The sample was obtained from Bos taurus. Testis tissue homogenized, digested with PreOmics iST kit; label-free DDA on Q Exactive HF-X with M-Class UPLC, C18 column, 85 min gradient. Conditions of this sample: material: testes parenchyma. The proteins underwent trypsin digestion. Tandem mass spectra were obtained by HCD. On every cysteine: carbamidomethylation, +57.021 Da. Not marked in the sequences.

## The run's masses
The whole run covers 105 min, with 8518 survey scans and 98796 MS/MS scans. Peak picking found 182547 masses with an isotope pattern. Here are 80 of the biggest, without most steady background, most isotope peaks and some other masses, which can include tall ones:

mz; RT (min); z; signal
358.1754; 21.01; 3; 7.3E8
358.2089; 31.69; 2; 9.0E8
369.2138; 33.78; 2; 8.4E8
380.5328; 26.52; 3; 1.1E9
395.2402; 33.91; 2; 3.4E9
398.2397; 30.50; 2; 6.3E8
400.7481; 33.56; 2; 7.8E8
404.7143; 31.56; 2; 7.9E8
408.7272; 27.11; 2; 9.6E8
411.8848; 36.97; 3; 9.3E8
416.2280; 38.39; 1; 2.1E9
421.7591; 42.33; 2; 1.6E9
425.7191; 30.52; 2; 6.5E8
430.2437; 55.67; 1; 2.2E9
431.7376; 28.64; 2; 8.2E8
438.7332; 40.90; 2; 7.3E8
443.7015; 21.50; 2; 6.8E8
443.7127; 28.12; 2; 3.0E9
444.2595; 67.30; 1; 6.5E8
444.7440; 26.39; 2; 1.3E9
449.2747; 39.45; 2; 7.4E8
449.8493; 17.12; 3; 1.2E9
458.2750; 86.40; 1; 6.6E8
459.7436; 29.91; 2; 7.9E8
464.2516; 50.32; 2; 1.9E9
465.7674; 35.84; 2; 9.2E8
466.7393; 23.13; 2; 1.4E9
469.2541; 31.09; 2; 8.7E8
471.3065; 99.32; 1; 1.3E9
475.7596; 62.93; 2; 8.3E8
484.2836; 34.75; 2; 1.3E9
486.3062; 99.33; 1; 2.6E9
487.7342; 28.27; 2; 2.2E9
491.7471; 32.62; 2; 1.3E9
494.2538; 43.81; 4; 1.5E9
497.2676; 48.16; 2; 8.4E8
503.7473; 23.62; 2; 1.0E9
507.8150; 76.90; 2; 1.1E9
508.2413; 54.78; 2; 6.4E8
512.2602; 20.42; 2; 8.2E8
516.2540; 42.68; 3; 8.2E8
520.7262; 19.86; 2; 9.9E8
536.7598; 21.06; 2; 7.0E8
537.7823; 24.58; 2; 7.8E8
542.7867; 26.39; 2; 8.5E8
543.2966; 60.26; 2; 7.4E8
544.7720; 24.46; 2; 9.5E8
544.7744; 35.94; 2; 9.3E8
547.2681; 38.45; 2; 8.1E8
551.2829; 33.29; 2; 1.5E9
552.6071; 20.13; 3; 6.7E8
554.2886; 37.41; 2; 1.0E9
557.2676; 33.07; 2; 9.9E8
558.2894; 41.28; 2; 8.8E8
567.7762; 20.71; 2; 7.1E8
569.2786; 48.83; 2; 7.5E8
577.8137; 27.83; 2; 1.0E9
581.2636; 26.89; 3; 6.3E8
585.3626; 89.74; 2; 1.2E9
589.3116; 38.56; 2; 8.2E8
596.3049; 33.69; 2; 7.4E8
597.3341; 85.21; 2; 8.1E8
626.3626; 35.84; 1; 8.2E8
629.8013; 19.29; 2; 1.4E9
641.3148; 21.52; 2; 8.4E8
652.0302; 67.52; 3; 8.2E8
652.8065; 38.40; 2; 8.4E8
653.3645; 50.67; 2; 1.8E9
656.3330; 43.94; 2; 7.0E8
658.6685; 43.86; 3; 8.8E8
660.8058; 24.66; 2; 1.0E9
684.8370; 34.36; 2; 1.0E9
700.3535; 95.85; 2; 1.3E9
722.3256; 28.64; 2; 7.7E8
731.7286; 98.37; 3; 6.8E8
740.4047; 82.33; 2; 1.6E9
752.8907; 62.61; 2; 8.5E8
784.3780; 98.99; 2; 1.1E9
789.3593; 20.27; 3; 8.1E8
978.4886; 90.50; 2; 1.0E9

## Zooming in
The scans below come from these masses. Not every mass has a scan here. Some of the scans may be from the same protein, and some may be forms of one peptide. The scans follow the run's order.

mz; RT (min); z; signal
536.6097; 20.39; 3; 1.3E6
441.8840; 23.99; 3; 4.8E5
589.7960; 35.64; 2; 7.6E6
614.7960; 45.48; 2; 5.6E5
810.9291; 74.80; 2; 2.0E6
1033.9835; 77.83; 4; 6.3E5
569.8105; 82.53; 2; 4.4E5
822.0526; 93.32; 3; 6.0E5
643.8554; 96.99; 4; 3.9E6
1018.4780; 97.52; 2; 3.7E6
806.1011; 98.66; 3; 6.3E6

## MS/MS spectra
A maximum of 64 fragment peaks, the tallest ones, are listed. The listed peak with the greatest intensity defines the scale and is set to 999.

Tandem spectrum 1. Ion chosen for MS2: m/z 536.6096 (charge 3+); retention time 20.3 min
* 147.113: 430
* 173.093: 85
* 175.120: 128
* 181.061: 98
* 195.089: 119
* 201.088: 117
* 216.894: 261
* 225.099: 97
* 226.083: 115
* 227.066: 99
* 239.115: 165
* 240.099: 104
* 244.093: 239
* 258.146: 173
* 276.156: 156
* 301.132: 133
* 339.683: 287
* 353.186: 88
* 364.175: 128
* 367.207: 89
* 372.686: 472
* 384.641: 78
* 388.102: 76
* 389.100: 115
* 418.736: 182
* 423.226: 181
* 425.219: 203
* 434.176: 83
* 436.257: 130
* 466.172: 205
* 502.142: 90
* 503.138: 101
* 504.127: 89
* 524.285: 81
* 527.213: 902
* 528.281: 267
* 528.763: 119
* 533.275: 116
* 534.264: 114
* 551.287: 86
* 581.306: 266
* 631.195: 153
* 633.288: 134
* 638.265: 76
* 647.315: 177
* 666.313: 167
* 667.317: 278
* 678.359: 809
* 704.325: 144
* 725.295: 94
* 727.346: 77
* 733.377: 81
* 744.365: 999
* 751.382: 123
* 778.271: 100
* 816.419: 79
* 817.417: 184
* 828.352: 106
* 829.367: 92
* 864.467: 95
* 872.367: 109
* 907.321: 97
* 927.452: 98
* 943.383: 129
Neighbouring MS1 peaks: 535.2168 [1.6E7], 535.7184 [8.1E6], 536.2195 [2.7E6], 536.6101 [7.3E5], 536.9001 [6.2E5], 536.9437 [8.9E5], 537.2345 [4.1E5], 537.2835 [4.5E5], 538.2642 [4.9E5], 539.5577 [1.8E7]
Assignments:
| m/z | ion |
|---|---|
| 744.365 | y6 |
| 372.686 | y6^2 |
| 647.315 | y5 |
| 239.115 | b2 |
| 175.120 | y1 |
| 364.175 | y6-NH3^2 |
| 751.382 | b7 |
| 533.275 | y4 |
| 927.452 | y8-NH3 |
| 864.467 | b8 |
| 367.207 | b3 |
| 733.377 | b7-H2O |
| 727.346 | y6-NH3 |
Best match: THKPAESIPNTQER - firm, 99%
From: Protein phosphatase 1 regulatory subunit 1A (PPP1R1A, F1N3V8)

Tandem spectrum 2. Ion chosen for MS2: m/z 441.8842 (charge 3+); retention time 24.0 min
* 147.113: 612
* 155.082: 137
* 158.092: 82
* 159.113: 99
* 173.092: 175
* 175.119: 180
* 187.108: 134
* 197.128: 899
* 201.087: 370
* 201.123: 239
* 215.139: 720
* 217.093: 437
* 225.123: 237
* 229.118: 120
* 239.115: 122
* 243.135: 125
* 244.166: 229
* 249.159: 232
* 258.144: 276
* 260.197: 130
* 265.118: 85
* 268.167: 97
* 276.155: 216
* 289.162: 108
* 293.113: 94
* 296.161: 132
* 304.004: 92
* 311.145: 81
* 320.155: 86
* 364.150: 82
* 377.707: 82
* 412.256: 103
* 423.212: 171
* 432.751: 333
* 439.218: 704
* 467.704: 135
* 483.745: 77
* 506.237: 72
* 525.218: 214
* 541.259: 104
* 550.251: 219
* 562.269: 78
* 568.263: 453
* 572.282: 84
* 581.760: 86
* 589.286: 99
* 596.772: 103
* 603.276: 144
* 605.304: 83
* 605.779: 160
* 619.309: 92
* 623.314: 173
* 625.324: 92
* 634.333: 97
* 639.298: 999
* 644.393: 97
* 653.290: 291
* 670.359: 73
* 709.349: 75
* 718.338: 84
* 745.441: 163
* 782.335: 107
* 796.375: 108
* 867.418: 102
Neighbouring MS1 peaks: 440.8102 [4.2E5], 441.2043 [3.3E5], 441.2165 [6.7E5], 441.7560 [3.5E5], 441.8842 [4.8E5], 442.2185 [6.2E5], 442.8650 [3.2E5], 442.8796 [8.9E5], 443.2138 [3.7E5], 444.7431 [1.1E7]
Assignments:
| m/z | ion |
|---|---|
| 215.139 | a2 |
| 439.218 | b4-H2O |
| 147.113 | y1 |
| 258.144 | internal VAS |
| 225.123 | b2-H2O |
| 244.166 | y2 |
| 605.779 | y11^2 |
| 243.135 | b2 |
| 796.375 | y7 |
| 541.259 | y10^2 |
| 596.772 | y11-H2O^2 |
| 412.256 | y4 |
| 867.418 | y8 |
| 572.282 | y5 |
| 483.745 | y9^2 |
| 709.349 | y6 |
Best match: IEDVASHCPAPK - firm, 99%
From: Chromodomain helicase DNA binding protein 6 (CHD6, A0A3Q1N132)

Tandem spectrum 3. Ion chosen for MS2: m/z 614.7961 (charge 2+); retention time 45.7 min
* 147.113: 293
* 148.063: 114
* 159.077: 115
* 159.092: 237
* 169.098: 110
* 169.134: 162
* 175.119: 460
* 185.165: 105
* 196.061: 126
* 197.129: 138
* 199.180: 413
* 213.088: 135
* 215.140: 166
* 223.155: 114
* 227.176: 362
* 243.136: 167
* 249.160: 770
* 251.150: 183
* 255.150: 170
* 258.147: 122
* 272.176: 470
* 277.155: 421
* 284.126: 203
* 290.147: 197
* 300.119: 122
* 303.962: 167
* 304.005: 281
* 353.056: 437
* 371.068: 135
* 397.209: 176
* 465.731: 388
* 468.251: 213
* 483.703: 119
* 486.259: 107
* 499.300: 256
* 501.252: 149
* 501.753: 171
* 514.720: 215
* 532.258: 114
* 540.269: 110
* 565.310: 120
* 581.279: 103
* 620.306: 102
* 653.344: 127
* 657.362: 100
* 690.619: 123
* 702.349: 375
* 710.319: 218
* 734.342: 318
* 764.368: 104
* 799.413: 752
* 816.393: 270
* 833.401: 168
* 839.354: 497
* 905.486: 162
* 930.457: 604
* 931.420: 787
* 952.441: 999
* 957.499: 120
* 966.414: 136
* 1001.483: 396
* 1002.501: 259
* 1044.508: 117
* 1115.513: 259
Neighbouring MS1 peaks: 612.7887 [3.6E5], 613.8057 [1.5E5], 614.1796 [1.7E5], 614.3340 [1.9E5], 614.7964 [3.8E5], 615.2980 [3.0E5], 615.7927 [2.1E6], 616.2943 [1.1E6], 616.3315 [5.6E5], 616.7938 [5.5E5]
Assignments:
| m/z | ion |
|---|---|
| 952.441 | y7 |
| 249.160 | a2 |
| 839.354 | y6 |
| 175.119 | y1 |
| 277.155 | b2 |
| 1115.513 | y8 |
| 710.319 | y5 |
| 581.279 | y4 |
Best match: IYLEENYER - firm, 99%
From: Integral membrane protein 2C (ITM2C, A2VDN0)

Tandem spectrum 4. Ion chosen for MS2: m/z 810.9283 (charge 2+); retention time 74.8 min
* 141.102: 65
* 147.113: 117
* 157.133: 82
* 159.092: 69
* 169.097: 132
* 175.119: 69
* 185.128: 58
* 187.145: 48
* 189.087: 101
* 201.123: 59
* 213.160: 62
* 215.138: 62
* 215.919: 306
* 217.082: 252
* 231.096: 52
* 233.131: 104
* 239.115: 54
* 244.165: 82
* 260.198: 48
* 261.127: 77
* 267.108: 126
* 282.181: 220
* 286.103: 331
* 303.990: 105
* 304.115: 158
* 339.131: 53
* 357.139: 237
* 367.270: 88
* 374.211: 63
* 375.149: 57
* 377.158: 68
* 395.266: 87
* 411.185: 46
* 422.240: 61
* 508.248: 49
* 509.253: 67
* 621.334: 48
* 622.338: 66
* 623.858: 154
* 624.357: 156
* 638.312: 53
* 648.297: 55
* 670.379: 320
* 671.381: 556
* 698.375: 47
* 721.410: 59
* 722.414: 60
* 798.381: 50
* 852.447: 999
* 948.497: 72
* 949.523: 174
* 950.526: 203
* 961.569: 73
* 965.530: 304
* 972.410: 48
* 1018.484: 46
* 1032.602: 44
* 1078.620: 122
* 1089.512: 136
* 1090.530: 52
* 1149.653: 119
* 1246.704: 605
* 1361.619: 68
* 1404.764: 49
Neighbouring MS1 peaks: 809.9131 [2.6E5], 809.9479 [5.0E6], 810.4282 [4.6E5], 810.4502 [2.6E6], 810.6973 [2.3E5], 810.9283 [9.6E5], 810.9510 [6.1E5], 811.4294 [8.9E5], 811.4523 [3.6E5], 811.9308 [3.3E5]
Assignments:
| m/z | ion |
|---|---|
| 852.447 | y8 |
| 1246.704 | y12 |
| 286.103 | b3-H2O |
| 965.530 | y9 |
| 217.082 | b2 |
| 357.139 | b4-H2O |
| 282.181 | internal PAL |
| 304.115 | b3 |
| 624.357 | y12^2 isotope |
| 623.858 | y12^2 |
| 169.097 | internal AP |
| 1078.620 | y10 |
| 1149.653 | y11 |
| 147.113 | y1 |
| 189.087 | a2 |
| 395.266 | internal PALL |
| 157.133 | internal AL-CO |
| 948.497 | y9-NH3 |
| 141.102 | internal AP-CO |
| 374.211 | internal LPY |
| 201.123 | y2-NH3 |
| 185.128 | internal AL |
| 375.149 | b4 |
| 638.312 | b7-H2O |
| 1404.764 | y14 |
Best match: SESAPALLPYSSLSAK - firm, 99%
From: Protein phosphatase 1 regulatory subunit 13 like (PPP1R13L, F6RNH4)

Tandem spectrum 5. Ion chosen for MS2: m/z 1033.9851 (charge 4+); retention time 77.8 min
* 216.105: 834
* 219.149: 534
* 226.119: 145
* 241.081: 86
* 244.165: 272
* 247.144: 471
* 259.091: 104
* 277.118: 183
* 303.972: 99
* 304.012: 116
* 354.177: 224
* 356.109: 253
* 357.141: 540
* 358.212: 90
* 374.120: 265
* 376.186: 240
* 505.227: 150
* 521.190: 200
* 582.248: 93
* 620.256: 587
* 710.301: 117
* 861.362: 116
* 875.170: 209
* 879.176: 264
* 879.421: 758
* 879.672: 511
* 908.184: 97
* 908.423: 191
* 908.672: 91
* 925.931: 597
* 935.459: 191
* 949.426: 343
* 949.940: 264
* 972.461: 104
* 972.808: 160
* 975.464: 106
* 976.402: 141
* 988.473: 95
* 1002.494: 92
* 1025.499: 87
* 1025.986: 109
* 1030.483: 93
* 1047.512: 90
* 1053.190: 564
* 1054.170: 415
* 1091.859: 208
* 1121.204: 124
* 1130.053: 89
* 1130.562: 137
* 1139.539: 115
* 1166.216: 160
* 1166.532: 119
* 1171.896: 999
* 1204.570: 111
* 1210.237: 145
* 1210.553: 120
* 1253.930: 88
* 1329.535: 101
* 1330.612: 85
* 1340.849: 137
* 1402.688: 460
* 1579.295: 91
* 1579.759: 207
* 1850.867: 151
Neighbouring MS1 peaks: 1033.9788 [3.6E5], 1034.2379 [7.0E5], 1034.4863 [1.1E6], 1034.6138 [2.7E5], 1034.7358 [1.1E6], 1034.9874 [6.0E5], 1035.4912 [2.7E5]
Assignments:
| m/z | ion |
|---|---|
| 1171.896 | y32^3 |
| 925.931 | y16^2 |
| 620.256 | b5 |
| 1053.190 | y28^3 |
| 357.141 | internal DPGS |
| 219.149 | a2 |
| 247.144 | b2 |
| 1402.688 | y25^2 |
| 244.165 | y2 |
| 374.120 | internal EED |
| 356.109 | internal EED-H2O |
| 376.186 | b3 |
| 354.177 | internal PQQ |
| 521.190 | internal FEED |
| 935.459 | y25^3 |
| 277.118 | internal FE |
| 1850.867 | y16 |
| 505.227 | b4 |
| 226.119 | internal PQ |
| 1210.237 | y33^3 |
| 976.402 | b9 |
| 1130.562 | y20^2 isotope |
| 861.362 | b8 |
| 1139.539 | y31^3 |
| 975.464 | y17^2 |
| 259.091 | internal EE |
| 1329.535 | b12 |
| 988.473 | y8 |
| 582.248 | internal PGSDPQ |
| 1579.295 | y28^2 |
| 358.212 | y3 |
| 1130.053 | y20^2 |
| 241.081 | internal EE-H2O |
| 1330.612 | y11 |
Best match: VFEEDPGSDPQQPTFSLTAHVPQAHSQDVNCVAWNPK - good, 90%
From: Probable cytosolic iron-sulfur protein assembly protein CIAO1 (CIAO1, Q32PJ6)

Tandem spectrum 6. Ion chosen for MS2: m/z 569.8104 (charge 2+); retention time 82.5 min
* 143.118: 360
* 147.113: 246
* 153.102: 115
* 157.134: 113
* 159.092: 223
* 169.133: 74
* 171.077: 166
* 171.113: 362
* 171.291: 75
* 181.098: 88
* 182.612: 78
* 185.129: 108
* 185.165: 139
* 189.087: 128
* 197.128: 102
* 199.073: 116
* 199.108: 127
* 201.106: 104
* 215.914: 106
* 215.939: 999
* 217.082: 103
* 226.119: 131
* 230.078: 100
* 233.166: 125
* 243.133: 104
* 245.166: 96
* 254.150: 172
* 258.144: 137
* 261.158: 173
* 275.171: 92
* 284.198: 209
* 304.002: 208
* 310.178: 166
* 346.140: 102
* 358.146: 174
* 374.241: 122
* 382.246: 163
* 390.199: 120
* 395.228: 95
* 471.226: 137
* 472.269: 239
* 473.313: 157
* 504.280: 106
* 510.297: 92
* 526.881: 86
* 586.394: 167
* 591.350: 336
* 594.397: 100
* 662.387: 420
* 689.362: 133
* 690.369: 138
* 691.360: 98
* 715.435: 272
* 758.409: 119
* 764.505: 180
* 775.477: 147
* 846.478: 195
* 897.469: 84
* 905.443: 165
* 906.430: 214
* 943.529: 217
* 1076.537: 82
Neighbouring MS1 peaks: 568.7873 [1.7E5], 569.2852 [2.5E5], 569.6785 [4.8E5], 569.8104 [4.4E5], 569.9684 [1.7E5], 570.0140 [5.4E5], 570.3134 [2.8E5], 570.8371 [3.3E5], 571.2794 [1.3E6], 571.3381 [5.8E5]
Assignments:
| m/z | ion |
|---|---|
| 662.387 | y6 |
| 591.350 | y5 |
| 147.113 | y1 |
| 775.477 | y7 |
| 189.087 | a2 |
| 199.073 | b2-H2O |
| 217.082 | b2 |
| 346.140 | b3-H2O |
| 395.228 | y3 |
Best match: ESFLAPVFTK - firm, 99%
From: Chromodomain helicase DNA binding protein 6 (CHD6, A0A3Q1N132)
Probable co-eluting peptide: VAIVKPGVPMEIVLNK (3+), giving b2 171.113, y2 261.158, b3 284.198, y3 374.241, y5 586.394, y6 715.435, b8 764.505, y7 846.478, y8 943.529

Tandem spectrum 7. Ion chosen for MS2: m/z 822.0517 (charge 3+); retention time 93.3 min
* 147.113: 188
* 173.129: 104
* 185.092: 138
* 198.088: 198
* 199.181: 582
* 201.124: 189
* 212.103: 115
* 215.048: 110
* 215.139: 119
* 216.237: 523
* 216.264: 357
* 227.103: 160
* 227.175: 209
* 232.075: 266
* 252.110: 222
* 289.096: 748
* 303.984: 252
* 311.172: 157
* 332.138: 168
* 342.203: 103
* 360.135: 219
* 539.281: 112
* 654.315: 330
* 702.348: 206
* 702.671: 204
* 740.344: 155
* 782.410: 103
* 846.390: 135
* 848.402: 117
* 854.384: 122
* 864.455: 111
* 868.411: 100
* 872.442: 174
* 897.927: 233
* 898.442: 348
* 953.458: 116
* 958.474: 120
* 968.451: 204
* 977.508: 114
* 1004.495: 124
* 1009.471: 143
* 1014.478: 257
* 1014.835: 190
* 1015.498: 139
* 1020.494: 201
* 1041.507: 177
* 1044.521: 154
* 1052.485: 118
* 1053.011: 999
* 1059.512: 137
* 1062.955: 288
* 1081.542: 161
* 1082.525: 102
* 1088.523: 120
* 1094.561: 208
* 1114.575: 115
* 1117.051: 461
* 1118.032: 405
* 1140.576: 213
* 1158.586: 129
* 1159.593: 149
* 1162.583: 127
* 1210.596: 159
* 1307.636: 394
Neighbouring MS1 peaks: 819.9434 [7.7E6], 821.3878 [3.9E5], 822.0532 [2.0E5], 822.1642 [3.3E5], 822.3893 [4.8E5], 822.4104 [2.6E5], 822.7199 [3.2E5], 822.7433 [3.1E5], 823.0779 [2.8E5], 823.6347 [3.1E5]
Assignments:
| m/z | ion |
|---|---|
| 1053.011 | y18^2 |
| 289.096 | b3 |
| 1117.051 | y20^2 |
| 654.315 | internal PNVVED |
| 232.075 | b2 |
| 897.927 | y15^2 |
| 360.135 | b4 |
| 1094.561 | y9 |
| 147.113 | y1 |
| 332.138 | a4 |
| 311.172 | internal PNV |
| 1009.471 | b18^2 |
| 1004.495 | y17^2 |
| 1088.523 | y19^2 |
| 848.402 | y14^2 |
| 539.281 | internal PNVVE |
Best match: ACGAPNVVEDEIDQYLSRQDGK - good, 90%
From: NPL4 homolog, ubiquitin recognition factor (NPLOC4, F1N7U2)

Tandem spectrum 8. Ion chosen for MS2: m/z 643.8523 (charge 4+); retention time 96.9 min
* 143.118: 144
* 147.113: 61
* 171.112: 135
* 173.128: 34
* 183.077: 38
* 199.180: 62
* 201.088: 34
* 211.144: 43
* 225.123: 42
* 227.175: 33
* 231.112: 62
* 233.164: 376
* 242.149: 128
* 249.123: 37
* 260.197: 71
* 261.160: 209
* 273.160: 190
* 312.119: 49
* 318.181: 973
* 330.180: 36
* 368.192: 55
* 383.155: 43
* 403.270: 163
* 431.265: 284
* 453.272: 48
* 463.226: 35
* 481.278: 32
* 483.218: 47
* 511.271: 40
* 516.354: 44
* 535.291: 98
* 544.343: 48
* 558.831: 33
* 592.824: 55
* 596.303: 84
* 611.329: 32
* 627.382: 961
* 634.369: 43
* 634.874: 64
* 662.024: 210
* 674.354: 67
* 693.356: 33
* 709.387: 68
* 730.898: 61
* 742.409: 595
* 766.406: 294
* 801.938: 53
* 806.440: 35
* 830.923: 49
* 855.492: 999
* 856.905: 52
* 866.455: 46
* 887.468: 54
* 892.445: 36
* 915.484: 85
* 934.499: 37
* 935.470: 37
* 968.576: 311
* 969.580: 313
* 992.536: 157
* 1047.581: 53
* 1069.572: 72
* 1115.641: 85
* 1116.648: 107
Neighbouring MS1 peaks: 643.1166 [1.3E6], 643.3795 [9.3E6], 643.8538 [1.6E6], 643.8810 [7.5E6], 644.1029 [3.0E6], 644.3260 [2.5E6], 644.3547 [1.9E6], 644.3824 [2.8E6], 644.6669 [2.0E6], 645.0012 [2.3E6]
Assignments:
| m/z | ion |
|---|---|
| 766.406 | y13^2 |
| 662.024 | y17^3 |
| 992.536 | y17^2 |
| 242.149 | b2 |
| 535.291 | y9^2 |
| 1069.572 | y9 |
| 887.468 | y15^2 |
| 830.923 | y14^2 |
| 225.123 | b2-NH3 |
| 511.271 | y13^3 |
Best match: IQFTVPLLEPHLDPEAAEQIRR - good, 90%
From: Protein phosphatase 1 regulatory subunit 1A (PPP1R1A, F1N3V8)
Probable co-eluting peptide: GLFIIDPNGVIK (2+), giving y1 147.113, b2 171.112, y2 260.197, b3 318.181, b4 431.265, y6 627.382, y7 742.409, y8 855.492, y9 968.576, y10 1115.641

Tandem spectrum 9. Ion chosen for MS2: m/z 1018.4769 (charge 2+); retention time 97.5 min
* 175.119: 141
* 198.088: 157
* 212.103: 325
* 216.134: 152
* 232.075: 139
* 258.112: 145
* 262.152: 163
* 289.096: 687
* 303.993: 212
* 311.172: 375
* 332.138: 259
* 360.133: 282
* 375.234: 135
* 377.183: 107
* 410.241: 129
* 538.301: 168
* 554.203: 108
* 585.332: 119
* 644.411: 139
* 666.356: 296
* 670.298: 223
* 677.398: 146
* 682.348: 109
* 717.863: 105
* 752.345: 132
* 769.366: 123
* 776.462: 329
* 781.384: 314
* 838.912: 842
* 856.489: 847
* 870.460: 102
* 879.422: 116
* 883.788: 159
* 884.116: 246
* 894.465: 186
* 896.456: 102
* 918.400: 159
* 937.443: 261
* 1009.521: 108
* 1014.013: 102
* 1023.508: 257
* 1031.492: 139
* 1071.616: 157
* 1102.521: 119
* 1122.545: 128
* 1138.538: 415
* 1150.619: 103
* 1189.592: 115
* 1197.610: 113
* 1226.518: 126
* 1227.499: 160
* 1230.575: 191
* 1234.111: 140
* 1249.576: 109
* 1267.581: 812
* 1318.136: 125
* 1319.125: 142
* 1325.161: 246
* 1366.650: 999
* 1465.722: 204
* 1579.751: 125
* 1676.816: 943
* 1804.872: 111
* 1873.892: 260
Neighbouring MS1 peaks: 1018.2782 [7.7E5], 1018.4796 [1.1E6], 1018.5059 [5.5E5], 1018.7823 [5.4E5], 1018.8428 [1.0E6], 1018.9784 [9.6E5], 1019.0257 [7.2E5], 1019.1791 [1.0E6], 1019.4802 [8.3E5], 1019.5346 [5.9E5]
Against scan 7, this peptide measures about 428.19 Da lighter. The peaks in common include scan 7's b2, b3 and b4. Moved by the same mass, divided by the ion's charge: that scan's y9 to 666.356 (y5 here), y18^2 to 838.912 (y14^2 here).
Assignments:
| m/z | ion |
|---|---|
| 1366.650 | y11 |
| 1676.816 | y14 |
| 838.912 | y14^2 |
| 1267.581 | y10 |
| 289.096 | b3 |
| 1138.538 | y9 |
| 311.172 | internal PNV |
| 212.103 | internal PN |
| 781.384 | y6 |
| 666.356 | y5 |
| 360.133 | b4 |
| 332.138 | a4 |
| 1023.508 | y8 |
| 670.298 | b7 |
| 1465.722 | y12 |
| 894.465 | y7 |
| 538.301 | y4 |
| 262.152 | y2 |
| 175.119 | y1 |
| 232.075 | b2 |
| 375.234 | y3 |
| 752.345 | b8-NH3 |
| 410.241 | internal PNVV |
| 1579.751 | y13 |
| 769.366 | b8 |
| 1804.872 | y16 |
| 1249.576 | y10-H2O |
| 554.203 | b6-NH3 |
Best match: ACGAPNVVEDEIDQYLSR - firm, 99%
From: NPL4 homolog, ubiquitin recognition factor (NPLOC4, F1N7U2)

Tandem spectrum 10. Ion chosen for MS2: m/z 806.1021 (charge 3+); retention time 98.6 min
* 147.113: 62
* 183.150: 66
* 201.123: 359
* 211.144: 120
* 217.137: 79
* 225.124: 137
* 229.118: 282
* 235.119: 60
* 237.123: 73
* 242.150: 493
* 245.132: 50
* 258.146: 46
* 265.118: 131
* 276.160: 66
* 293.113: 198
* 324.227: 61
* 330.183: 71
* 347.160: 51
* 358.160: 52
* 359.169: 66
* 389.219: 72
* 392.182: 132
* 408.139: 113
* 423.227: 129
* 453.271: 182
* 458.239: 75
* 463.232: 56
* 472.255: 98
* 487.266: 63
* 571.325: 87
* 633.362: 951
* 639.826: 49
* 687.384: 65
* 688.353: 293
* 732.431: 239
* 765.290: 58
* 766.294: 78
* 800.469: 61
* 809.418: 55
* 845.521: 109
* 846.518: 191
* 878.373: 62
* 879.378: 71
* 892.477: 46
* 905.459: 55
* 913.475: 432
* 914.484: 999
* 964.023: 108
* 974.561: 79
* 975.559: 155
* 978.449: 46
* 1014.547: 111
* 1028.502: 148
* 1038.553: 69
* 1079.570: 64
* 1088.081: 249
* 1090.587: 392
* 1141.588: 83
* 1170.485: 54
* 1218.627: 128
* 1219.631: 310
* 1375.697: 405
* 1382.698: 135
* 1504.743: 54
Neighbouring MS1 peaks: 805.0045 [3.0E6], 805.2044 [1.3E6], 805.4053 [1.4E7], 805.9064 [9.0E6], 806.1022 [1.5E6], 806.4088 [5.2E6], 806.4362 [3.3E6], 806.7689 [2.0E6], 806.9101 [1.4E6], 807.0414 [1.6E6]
Relative to scan 8, the neutral mass is about 156.10 Da lighter. The peaks in common include scan 8's b2. Moved by the same mass, divided by the ion's charge: scan 8's y9 to 913.475 (y8 here), y13^2 to 688.353 (y12^2 here), y15^2 to 809.418 (y14^2 here), y17^2 to 914.484 (y16^2 here).
Assignments:
| m/z | ion |
|---|---|
| 914.484 | y16^2 |
| 242.150 | b2 |
| 913.475 | y8 |
| 1375.697 | y12 |
| 201.123 | internal TV |
| 688.353 | y12^2 |
| 229.118 | internal LD |
| 1088.081 | y19^2 |
| 453.271 | internal PLLE |
| 1028.502 | y9 |
| 225.124 | b2-NH3 |
| 211.144 | internal PL |
| 1014.547 | y18^2 |
| 964.023 | y17^2 |
| 472.255 | b4-H2O |
| 571.325 | b5-H2O |
| 1141.588 | y10 |
| 389.219 | b3 |
| 183.150 | internal PL-CO |
| 687.384 | y6 |
| 1079.570 | y19-NH3^2 |
| 324.227 | internal PLL |
| 235.119 | internal PH |
| 463.232 | internal PHLD |
| 809.418 | y14^2 |
| 1504.743 | y13 |
| 639.826 | y11^2 |
Best match: IQFTVPLLEPHLDPEAAEQIR - firm, 99%
From: Protein phosphatase 1 regulatory subunit 1A (PPP1R1A, F1N3V8)

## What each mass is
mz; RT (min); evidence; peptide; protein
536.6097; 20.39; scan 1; THKPAESIPNTQER; PPP1R1A
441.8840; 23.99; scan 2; IEDVASHCPAPK; CHD6
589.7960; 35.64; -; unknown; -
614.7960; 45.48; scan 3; IYLEENYER; ITM2C
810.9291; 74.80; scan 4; SESAPALLPYSSLSAK; PPP1R13L
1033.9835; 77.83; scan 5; VFEEDPGSDPQQPTFSLTAHVPQAHSQDVNCVAWNPK; CIAO1
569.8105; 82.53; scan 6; ESFLAPVFTK; CHD6
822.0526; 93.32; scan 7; ACGAPNVVEDEIDQYLSRQDGK; NPLOC4
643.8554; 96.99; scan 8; IQFTVPLLEPHLDPEAAEQIRR; PPP1R1A
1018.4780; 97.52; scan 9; ACGAPNVVEDEIDQYLSR; NPLOC4
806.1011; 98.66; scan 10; IQFTVPLLEPHLDPEAAEQIR; PPP1R1A

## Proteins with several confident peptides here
- Scans 1, 8 and 10: 3 peptides of Protein phosphatase 1 regulatory subunit 1A (PPP1R1A, F1N3V8). These scans cover residues 10-31 and 133-146 of its 159 residues.
- Scans 2 and 6: 2 peptides of Chromodomain helicase DNA binding protein 6 (CHD6, A0A3Q1N132). These scans cover residues 48-59 and 2169-2178 of its 2754 residues.
- Scans 7 and 9: 2 peptides of NPL4 homolog, ubiquitin recognition factor (NPLOC4, F1N7U2). These scans cover residues 142-163 of its 651 residues.